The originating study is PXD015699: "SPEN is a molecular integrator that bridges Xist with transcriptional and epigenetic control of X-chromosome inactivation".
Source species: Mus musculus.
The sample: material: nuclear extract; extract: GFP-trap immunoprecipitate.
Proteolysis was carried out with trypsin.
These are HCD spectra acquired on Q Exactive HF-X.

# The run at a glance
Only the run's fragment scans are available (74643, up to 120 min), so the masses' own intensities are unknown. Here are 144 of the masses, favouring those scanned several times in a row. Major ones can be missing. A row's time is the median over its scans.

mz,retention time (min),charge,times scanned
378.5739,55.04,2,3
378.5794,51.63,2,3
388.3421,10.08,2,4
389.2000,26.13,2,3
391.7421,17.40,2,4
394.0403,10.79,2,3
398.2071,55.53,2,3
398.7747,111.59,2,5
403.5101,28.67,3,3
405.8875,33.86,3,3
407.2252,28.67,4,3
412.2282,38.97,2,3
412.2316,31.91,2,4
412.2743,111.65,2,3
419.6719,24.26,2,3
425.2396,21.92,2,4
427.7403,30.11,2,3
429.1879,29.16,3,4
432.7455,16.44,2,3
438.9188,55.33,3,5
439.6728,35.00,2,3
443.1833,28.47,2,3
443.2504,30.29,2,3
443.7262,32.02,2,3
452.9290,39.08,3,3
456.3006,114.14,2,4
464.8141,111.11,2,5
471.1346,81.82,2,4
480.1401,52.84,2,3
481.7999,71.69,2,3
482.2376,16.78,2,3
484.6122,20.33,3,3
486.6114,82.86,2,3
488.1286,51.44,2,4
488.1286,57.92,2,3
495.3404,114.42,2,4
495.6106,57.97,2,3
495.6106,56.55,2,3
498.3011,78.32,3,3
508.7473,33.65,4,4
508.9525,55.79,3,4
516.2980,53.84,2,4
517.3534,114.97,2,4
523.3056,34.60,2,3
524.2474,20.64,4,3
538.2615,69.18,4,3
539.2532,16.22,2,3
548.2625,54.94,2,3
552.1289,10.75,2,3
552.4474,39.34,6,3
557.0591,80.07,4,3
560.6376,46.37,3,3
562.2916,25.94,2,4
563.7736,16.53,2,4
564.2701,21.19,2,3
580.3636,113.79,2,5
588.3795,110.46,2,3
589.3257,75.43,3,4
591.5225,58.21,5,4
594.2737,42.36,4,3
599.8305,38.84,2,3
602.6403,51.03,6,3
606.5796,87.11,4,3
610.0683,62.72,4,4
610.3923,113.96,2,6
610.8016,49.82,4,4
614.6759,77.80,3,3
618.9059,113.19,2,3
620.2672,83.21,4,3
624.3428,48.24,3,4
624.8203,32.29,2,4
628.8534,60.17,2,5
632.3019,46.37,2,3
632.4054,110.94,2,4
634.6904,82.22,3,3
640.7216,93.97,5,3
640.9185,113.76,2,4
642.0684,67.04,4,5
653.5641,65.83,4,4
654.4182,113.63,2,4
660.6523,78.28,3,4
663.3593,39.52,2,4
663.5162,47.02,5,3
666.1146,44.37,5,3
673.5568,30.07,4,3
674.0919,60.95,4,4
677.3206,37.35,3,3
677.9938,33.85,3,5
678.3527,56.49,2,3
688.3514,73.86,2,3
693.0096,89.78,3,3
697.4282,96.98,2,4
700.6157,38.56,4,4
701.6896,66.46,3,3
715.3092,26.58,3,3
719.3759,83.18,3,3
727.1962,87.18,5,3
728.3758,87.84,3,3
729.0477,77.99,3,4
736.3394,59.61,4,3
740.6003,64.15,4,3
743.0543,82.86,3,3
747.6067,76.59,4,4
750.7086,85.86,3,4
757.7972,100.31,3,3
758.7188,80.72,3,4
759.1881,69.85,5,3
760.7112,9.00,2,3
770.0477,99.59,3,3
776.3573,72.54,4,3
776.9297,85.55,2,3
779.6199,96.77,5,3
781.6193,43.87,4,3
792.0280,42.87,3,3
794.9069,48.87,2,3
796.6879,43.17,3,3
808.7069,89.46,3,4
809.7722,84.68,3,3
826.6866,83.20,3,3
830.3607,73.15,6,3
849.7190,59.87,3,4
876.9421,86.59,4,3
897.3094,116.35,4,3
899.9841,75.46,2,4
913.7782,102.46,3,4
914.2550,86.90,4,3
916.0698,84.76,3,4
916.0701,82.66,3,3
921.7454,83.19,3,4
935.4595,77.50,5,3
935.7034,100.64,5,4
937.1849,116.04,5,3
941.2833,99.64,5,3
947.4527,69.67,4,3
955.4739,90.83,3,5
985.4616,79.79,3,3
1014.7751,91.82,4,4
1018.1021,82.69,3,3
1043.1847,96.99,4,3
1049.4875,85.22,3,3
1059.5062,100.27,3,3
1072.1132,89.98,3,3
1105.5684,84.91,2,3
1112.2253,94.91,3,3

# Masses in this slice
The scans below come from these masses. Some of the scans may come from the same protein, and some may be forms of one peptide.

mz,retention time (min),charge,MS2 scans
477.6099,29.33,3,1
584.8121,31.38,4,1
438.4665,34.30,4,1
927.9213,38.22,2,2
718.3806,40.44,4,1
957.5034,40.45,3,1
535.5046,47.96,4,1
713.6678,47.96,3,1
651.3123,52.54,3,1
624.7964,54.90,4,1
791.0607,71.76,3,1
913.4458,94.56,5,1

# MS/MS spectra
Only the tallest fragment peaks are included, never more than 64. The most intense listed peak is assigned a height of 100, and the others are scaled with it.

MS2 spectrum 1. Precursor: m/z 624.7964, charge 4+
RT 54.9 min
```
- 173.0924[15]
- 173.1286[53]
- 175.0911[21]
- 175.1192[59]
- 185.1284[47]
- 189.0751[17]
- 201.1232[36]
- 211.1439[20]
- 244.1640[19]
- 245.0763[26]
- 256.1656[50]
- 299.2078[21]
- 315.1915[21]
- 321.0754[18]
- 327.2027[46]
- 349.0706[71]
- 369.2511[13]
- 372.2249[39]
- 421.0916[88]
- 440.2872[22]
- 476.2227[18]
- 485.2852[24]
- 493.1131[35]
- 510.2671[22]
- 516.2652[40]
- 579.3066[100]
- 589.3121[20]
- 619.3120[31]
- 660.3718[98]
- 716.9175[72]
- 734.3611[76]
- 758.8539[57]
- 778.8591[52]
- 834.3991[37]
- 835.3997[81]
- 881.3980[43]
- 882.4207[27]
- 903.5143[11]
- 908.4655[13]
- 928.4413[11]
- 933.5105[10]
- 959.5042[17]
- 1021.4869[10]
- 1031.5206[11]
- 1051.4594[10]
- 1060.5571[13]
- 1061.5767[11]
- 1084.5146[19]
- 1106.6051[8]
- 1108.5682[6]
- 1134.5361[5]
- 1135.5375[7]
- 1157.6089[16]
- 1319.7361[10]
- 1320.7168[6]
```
Peak identities: 175.1192 [y1], 476.2227 [y3], 589.3121 [y4], 959.5042 [y8], 1060.5571 [y9], 1157.6089 [y10], 579.3066 [y10^2], 758.8539 [y13^2], 211.1439 [b2], 881.3980 [b8], 619.3120 [b6-18]
Putative peptide: LPPNTNDEVDEDPTGNKALWDR
Confidence: 90%
Alternatives: none

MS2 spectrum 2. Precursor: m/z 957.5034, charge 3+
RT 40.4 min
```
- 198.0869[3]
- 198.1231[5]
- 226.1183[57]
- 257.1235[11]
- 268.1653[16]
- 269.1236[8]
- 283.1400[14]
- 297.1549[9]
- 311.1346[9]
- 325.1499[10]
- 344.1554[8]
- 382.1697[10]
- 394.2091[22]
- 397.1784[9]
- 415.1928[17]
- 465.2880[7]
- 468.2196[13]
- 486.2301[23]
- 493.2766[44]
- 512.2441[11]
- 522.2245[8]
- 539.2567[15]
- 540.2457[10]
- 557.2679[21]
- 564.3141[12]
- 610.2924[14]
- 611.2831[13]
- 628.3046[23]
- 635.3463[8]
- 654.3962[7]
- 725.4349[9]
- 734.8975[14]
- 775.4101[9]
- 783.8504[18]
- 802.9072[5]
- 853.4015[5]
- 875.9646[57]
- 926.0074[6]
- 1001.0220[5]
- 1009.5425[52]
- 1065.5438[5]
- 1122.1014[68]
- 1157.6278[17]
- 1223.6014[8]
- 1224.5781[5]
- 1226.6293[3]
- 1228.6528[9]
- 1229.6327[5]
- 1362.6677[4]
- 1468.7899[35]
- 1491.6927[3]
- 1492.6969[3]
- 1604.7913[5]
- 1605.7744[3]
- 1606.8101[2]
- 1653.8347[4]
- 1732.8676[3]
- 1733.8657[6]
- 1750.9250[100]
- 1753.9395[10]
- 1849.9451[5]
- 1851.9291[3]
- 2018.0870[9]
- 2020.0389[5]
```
Peak identities: 654.3962 [y5], 725.4349 [y6], 1468.7899 [y13], 734.8975 [y13^2], 1750.9250 [y16], 875.9646 [y16^2], 2018.0870 [y19], 1009.5425 [y19^2], 1122.1014 [y21^2], 1157.6278 [y22^2], 1228.6528 [y24^2], 415.1928 [b4], 486.2301 [b5], 557.2679 [b6], 628.3046 [b7], 1001.0220 [y19-17^2], 269.1236 [b3-18], 397.1784 [b4-18], 468.2196 [b5-18], 539.2567 [b6-18], 540.2457 [b6-17], 610.2924 [b7-18], 611.2831 [b7-17], 198.1231 [int. PQ-28], 226.1183 [int. PQ], 257.1235 [int. QQ], 268.1653 [int. PAV], 283.1400 [int. PGQ], 297.1549 [int. APQ], 344.1554 [int. SQQ], 394.2091 [int. APQP], 493.2766 [int. PQPAV]
Putative peptide: ASQQAAAPQPAVPGQPQQGSFVAHKEIK
Confidence: 90%
Alternatives: none

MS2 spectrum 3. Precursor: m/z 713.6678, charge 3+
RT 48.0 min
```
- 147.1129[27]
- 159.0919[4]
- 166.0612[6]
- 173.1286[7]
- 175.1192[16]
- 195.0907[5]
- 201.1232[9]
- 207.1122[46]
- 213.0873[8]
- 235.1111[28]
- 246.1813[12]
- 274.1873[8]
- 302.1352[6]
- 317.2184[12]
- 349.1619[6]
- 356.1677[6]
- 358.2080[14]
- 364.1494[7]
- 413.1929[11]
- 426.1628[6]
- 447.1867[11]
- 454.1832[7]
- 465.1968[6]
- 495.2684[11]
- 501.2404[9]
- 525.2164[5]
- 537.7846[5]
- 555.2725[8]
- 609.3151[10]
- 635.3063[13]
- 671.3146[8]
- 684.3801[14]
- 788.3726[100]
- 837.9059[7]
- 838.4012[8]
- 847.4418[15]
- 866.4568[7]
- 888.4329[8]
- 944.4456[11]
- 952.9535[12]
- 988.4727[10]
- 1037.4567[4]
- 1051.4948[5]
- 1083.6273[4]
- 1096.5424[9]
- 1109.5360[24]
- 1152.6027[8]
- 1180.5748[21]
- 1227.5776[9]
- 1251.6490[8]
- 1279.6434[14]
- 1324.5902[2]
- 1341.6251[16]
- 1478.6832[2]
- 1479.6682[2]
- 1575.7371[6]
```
Peak identities: 175.1192 [y1], 609.3151 [y4], 866.4568 [y6], 1096.5424 [y8], 1227.5776 [y9], 1341.6251 [y10], 671.3146 [y10^2], 1478.6832 [y11], 1575.7371 [y12], 788.3726 [y12^2], 837.9059 [y13^2], 888.4329 [y14^2], 952.9535 [y15^2], 988.4727 [y16^2], 235.1111 [b2], 364.1494 [b3], 465.1968 [b4], 1324.5902 [y10-17], 944.4456 [y15-17^2], 447.1867 [b4-18], 207.1122 [a2], 173.1286 [int. TV-28], 201.1232 [int. TV], 302.1352 [int. AET], 349.1619 [int. PHN], 159.0919 [W immonium], 838.4012 [y13^2 iso1]
Putative peptide: YAETVPHNMTEKEFWTR
Confidence: 99%
Alternatives: none
Probable second peptide in the scan: RAQLSQYFDAVK (2+), giving 147.1129 [y1], 246.1813 [y2], 317.2184 [y3], 684.3801 [b6], 847.4418 [b7], 1109.5360 [b9], 1180.5748 [b10], 1279.6434 [b11]

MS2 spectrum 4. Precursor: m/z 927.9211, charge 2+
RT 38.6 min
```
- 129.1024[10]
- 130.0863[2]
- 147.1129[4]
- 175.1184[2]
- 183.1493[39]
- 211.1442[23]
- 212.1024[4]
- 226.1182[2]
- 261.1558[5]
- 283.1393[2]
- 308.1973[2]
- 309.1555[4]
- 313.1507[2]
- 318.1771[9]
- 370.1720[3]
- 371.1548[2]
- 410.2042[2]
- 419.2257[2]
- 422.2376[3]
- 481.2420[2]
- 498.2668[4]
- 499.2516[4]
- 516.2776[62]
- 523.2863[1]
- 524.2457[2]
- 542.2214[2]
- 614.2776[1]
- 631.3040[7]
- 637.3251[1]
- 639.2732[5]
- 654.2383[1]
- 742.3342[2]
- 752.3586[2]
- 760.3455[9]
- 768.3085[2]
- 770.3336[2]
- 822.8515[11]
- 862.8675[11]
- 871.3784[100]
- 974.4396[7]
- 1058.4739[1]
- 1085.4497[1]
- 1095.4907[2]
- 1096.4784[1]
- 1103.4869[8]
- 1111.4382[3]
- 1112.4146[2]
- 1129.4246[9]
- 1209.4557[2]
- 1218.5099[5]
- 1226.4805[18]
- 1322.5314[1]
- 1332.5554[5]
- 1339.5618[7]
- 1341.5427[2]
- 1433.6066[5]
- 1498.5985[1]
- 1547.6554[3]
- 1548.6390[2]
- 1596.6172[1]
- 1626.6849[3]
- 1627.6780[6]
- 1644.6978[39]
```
Relative to scan 1, the neutral mass is about 641.33 Da lighter. Recurring here: that scan's b2. Shifted by that mass: that scan's y8 to 318.1771 (y3 here), y9 to 419.2257 (y4 here), y10 to 516.2776 (y5 here).
Peak identities: 147.1129 [y1], 261.1558 [y2], 318.1771 [y3], 419.2257 [y4], 516.2776 [y5], 631.3040 [y6], 760.3455 [y7], 974.4396 [y9], 1103.4869 [y10], 1218.5099 [y11], 1332.5554 [y12], 1433.6066 [y13], 1547.6554 [y14], 1644.6978 [y15], 822.8515 [y15^2], 871.3784 [y16^2], 211.1442 [b2], 308.1973 [b3], 422.2376 [b4], 523.2863 [b5], 637.3251 [b6], 752.3586 [b7], 1095.4907 [b10], 1339.5618 [b12], 129.1024 [y1-18], 130.0863 [y1-17], 498.2668 [y5-18], 499.2516 [y5-17], 614.2776 [y6-17], 742.3342 [y7-18], 1626.6849 [y15-18], 1627.6780 [y15-17], 862.8675 [y16-17^2], 1322.5314 [b12-17], 183.1493 [a2], 212.1024 [int. PN], 309.1555 [int. PPN], 313.1507 [int. PNT], 370.1720 [int. PTGN], 371.1548 [int. DPTG], 410.2042 [int. PPNT], 524.2457 [int. PPNTN], 542.2214 [int. PNTND], 639.2732 [int. PPNTND]
Putative peptide: LPPNTNDEVDEDPTGNK
Confidence: 99%
Alternatives: none

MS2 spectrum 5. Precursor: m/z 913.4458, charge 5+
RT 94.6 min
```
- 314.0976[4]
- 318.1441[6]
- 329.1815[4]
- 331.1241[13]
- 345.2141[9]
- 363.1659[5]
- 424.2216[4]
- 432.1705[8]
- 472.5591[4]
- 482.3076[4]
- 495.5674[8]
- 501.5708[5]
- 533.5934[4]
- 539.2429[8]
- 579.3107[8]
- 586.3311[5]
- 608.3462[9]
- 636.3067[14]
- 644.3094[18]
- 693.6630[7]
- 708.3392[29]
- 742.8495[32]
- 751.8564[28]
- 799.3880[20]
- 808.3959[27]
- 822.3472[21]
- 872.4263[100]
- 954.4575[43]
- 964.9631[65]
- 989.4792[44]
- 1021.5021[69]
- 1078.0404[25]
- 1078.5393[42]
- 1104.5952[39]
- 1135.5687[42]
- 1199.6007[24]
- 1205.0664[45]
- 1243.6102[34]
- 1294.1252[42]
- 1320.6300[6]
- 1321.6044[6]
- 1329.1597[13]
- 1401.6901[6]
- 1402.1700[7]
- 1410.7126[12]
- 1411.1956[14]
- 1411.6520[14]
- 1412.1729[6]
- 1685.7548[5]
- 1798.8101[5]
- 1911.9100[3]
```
Peak identities: 345.2141 [y3], 579.3107 [y5], 964.9631 [y16^2], 1021.5021 [y17^2], 1078.0404 [y18^2], 1135.5687 [y19^2], 1199.6007 [y20^2], 1329.1597 [y23^2], 822.3472 [b6], 539.2429 [b9^2], 644.3094 [b11^2], 708.3392 [b12^2], 472.5591 [b12^3], 751.8564 [b13^2], 501.5708 [b13^3], 808.3959 [b14^2], 872.4263 [b15^2], 636.3067 [b16^3], 989.4792 [b17^2], 693.6630 [b18^3], 1205.0664 [b21^2], 1911.9100 [y16-17], 1320.6300 [y23-17^2], 1401.6901 [y24-18^2], 1402.1700 [y24-17^2], 742.8495 [b13-18^2], 799.3880 [b14-18^2], 329.1815 [int. IQS], 331.1241 [int. SQD], 363.1659 [int. QYA], 432.1705 [int. TSQD], 1078.5393 [y18^2 iso1]
Putative peptide: SDRYYHGPTPIQSLQYATSQDIINSFQSIRQEMEAYTPK
Confidence: 90%
Alternatives: none

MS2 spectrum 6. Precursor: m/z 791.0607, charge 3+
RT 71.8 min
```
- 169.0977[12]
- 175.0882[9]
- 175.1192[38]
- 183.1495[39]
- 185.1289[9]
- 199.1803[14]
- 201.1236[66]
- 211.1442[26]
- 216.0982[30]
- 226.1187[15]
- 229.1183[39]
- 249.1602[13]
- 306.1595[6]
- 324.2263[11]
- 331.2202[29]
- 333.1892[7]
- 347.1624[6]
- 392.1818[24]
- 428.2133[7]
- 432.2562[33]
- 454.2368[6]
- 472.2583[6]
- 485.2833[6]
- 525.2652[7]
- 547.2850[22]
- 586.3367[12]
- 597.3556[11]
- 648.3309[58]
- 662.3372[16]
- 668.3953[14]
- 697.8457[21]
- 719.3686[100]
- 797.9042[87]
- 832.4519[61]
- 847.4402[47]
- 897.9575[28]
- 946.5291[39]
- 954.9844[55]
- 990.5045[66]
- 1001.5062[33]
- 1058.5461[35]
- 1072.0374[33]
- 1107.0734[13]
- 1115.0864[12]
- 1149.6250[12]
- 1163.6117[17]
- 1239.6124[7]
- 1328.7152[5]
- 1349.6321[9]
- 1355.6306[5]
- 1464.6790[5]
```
Peak identities: 175.1192 [y1], 331.2202 [y2], 954.9844 [y17^2], 990.5045 [y18^2], 1072.0374 [y19^2], 229.1183 [b2], 392.1818 [b3], 201.1236 [a2]
Putative peptide: EVYAHAGTTLQGKM[+15.9949]YITCGRR
Confidence: 65%
Alternatives: anything else [35%]

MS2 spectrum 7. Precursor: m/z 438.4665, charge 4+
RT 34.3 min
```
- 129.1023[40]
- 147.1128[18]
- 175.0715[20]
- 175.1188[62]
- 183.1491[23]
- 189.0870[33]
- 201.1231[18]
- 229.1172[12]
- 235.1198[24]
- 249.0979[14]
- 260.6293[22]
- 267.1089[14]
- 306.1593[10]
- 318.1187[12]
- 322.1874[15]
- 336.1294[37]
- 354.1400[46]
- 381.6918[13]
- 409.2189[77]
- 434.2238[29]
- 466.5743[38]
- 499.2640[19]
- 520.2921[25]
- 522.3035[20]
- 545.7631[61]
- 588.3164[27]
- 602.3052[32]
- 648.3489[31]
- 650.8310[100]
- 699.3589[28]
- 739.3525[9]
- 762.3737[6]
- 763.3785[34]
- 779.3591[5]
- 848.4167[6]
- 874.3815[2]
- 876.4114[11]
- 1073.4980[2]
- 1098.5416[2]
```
Peak identities: 175.1188 [y1], 322.1874 [y2], 409.2189 [y3], 522.3035 [y4], 545.7631 [y9^2], 602.3052 [y10^2], 650.8310 [y11^2], 434.2238 [y11^3], 699.3589 [y12^2], 466.5743 [y12^3], 354.1400 [b3], 1073.4980 [y9-17], 336.1294 [b3-18], 189.0870 [a2], 201.1231 [int. LS], 235.1198 [int. HP], 249.0979 [int. EH-18], 267.1089 [int. EH]
Putative peptide: SEHPPLCGRDHLSFR
Confidence: 99%
Alternatives: none

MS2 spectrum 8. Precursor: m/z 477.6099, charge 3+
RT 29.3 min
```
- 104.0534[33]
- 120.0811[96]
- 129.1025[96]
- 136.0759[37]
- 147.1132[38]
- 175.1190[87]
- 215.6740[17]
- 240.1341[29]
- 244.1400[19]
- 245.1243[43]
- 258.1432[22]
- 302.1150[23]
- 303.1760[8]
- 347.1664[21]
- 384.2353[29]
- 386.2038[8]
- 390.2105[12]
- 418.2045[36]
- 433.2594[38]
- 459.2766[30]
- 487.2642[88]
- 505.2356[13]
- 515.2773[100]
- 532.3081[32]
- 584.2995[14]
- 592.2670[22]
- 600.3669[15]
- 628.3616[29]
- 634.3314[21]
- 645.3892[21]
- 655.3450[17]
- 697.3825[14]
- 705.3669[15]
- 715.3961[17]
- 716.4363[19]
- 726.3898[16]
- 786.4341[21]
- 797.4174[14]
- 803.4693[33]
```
Peak identities: 147.1132 [y1], 532.3081 [y4], 645.3892 [y5], 716.4363 [y6], 803.4693 [y7], 384.2353 [b4], 515.2773 [b5], 258.1432 [b5^2], 628.3616 [b6], 715.3961 [b7], 786.4341 [b8], 129.1025 [y1-18], 697.3825 [b7-18], 600.3669 [a6], 386.2038 [int. EKQ], 104.0534 [M immonium]
Putative peptide: GRAVMISAIEKQK
Confidence: 99%
Alternatives: none
Probable second peptide in the scan: KEPAASAAAFPSQR (3+), giving 175.1190 [y1], 303.1760 [y2], 390.2105 [y3], 487.2642 [y4], 634.3314 [y5], 655.3450 [b7], 705.3669 [y6], 797.4174 [b9]

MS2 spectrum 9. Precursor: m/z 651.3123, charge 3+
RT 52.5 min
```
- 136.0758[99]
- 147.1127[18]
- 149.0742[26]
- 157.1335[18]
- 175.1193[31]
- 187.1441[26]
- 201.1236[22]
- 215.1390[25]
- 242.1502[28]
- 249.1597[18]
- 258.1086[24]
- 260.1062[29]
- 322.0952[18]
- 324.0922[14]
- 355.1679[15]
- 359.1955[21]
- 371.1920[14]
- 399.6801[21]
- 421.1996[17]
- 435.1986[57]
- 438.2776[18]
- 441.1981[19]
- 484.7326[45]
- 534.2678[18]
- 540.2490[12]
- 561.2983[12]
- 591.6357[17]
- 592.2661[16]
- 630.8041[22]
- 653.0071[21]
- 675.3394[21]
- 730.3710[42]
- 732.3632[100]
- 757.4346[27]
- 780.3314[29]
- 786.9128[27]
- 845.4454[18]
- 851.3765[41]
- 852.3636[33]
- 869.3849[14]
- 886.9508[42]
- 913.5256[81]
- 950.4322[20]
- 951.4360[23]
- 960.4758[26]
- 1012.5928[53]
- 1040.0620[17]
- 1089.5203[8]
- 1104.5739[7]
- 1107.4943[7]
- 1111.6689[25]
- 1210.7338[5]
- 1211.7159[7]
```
Peak identities: 147.1127 [y1], 561.2983 [y5], 675.3394 [y6], 732.3632 [y7], 845.4454 [y8], 960.4758 [y9], 1089.5203 [y10], 242.1502 [b2], 371.1920 [b3], 1107.4943 [b9], 441.1981 [b4-17], 136.0758 [Y immonium]
Putative peptide: LQESIEYEDLGNNNSVK
Confidence: 99%
Alternatives: none
Probable second peptide in the scan: MQQENMKPQEQLTLEPYERDHAVVVGVYRPPPK (6+), giving 260.1062 [b2], 757.4346 [y6], 913.5256 [y8], 1012.5928 [y9], 1111.6689 [y10], 1210.7338 [y11]

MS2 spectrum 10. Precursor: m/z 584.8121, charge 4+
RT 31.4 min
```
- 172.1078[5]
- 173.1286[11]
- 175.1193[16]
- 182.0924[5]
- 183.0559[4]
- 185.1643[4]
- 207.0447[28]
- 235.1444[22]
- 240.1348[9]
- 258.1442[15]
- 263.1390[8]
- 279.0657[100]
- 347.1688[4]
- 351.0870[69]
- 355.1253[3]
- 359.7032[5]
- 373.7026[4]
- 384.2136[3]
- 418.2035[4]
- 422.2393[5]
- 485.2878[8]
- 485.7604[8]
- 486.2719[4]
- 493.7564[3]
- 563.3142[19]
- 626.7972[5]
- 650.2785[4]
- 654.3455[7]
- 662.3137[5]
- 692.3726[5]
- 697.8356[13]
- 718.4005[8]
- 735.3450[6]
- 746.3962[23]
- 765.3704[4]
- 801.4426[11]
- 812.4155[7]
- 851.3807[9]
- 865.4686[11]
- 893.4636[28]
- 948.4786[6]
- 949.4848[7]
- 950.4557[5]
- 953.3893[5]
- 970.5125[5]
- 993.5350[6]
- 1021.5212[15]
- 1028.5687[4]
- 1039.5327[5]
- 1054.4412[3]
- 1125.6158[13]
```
Peak identities: 175.1193 [y1], 801.4426 [y6], 486.2719 [y8^2], 1028.5687 [y9], 1125.6158 [y10], 563.3142 [y10^2], 812.4155 [y16^2], 654.3455 [y19^3], 746.3962 [y21^3], 263.1390 [b2], 235.1444 [a2]
Putative peptide: VYIVTHGGGQQAPGAVTKPYHR
Confidence: 90%
Alternatives: none

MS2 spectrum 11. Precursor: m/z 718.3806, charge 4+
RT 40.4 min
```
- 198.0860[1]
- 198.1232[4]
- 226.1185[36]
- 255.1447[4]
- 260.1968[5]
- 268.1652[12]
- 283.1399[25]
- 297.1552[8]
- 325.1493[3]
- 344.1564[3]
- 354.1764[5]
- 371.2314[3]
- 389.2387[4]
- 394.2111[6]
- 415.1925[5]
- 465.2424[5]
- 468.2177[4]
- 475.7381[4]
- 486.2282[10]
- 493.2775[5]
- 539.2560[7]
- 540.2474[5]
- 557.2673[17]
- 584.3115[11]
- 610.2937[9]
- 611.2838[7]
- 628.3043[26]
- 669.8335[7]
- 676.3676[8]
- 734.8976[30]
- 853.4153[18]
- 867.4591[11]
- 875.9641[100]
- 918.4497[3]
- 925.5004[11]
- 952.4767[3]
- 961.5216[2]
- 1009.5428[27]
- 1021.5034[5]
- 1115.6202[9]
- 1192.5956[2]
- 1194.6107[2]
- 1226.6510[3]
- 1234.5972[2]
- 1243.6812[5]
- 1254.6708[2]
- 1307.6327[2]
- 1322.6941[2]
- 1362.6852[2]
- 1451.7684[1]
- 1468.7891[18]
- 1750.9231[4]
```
The same neutral mass as scan 2, in a different charge state and at about the same time. The peaks in common include that scan's b5, b6, b7, y13, y13^2, y16, y16^2 and y19^2.
Peak identities: 260.1968 [y2], 389.2387 [y3], 1115.6202 [y10], 1243.6812 [y11], 1468.7891 [y13], 734.8976 [y13^2], 1750.9231 [y16], 875.9641 [y16^2], 584.3115 [y16^3], 925.5004 [y17^2], 1009.5428 [y19^2], 415.1925 [b4], 486.2282 [b5], 557.2673 [b6], 628.3043 [b7], 853.4153 [b9], 1021.5034 [b11], 1362.6852 [b27^2], 371.2314 [y3-18], 1226.6510 [y11-17], 1451.7684 [y13-17], 867.4591 [y16-17^2], 468.2177 [b5-18], 539.2560 [b6-18], 610.2937 [b7-18], 611.2838 [b7-17], 198.1232 [int. PQ-28], 226.1185 [int. PQ], 268.1652 [int. PAV], 283.1399 [int. PGQ], 297.1552 [int. APQ], 344.1564 [int. SQQ], 354.1764 [int. QPQ], 394.2111 [int. APQP], 493.2775 [int. PQPAV]
Putative peptide: ASQQAAAPQPAVPGQPQQGSFVAHKEIK
Confidence: 90%
Alternatives: none

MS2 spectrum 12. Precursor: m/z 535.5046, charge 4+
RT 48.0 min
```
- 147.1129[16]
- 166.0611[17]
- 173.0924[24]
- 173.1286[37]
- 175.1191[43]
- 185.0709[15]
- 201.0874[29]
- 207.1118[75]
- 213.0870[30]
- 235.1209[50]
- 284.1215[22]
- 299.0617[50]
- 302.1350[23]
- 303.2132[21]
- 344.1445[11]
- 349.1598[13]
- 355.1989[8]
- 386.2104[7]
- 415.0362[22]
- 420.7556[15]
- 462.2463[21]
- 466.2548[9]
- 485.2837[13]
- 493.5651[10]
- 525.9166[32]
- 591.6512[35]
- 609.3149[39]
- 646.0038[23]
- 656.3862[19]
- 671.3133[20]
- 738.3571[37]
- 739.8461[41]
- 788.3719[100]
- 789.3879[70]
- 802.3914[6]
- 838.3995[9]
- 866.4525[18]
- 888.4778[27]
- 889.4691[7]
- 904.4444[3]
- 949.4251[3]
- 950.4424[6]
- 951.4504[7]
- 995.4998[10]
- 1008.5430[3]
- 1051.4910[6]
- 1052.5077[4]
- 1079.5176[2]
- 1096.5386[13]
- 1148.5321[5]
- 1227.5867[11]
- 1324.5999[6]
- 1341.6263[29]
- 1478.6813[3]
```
The same neutral mass as scan 3, at another charge and at about the same time. Recurring here: scan 3's y4, y6, y8, y9, y10, y10^2, y11 and y12^2.
Peak identities: 175.1191 [y1], 462.2463 [y3], 609.3149 [y4], 738.3571 [y5], 866.4525 [y6], 995.4998 [y7], 1096.5386 [y8], 1227.5867 [y9], 1341.6263 [y10], 671.3133 [y10^2], 1478.6813 [y11], 739.8461 [y11^2], 493.5651 [y11^3], 788.3719 [y12^2], 525.9166 [y12^3], 1079.5176 [y8-17], 1324.5999 [y10-17], 207.1118 [a2], 173.0924 [int. AE-28], 201.0874 [int. AE], 235.1209 [int. PH], 284.1215 [int. AET-18], 302.1350 [int. AET], 349.1598 [int. PHN]
Putative peptide: YAETVPHNMTEKEFWTR
Confidence: 99%
Alternatives: none

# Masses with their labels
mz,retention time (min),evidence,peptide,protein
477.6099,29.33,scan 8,GRAVMISAIEKQK,Sf3b3
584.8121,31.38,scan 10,VYIVTHGGGQQAPGAVTKPYHR,Sipa1l2
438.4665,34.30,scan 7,SEHPPLCGRDHLSFR,Sf3b3
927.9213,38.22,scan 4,LPPNTNDEVDEDPTGNK,Sf3b3
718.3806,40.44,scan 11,ASQQAAAPQPAVPGQPQQGSFVAHKEIK,Zc3h18
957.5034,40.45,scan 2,ASQQAAAPQPAVPGQPQQGSFVAHKEIK,Zc3h18
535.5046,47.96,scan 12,YAETVPHNMTEKEFWTR,Gtf2h1
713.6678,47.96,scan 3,YAETVPHNMTEKEFWTR,Gtf2h1
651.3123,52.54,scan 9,LQESIEYEDLGNNNSVK,Gtf2h1
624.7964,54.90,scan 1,LPPNTNDEVDEDPTGNKALWDR,Sf3b3
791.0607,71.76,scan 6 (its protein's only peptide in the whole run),EVYAHAGTTLQGKM[+15.9949]YITCGRR (uncertain),"Klhl22, if the peptide is right (rests on one peptide)"
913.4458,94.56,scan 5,SDRYYHGPTPIQSLQYATSQDIINSFQSIRQEMEAYTPK,Gtf2h1

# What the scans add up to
- Scans 1, 4, 7 and 8: 4 peptides of Splicing factor 3B subunit 3 (Sf3b3, Q921M3). These scans cover residues 127-139, 1058-1079 and 1150-1164 of its 1217 residues.
- Scans 3, 5, 9 and 12: 3 peptides of General transcription factor IIH subunit 1 (Gtf2h1, Q9DBA9). These scans cover residues 206-222, 353-369 and 378-416 of its 547 residues.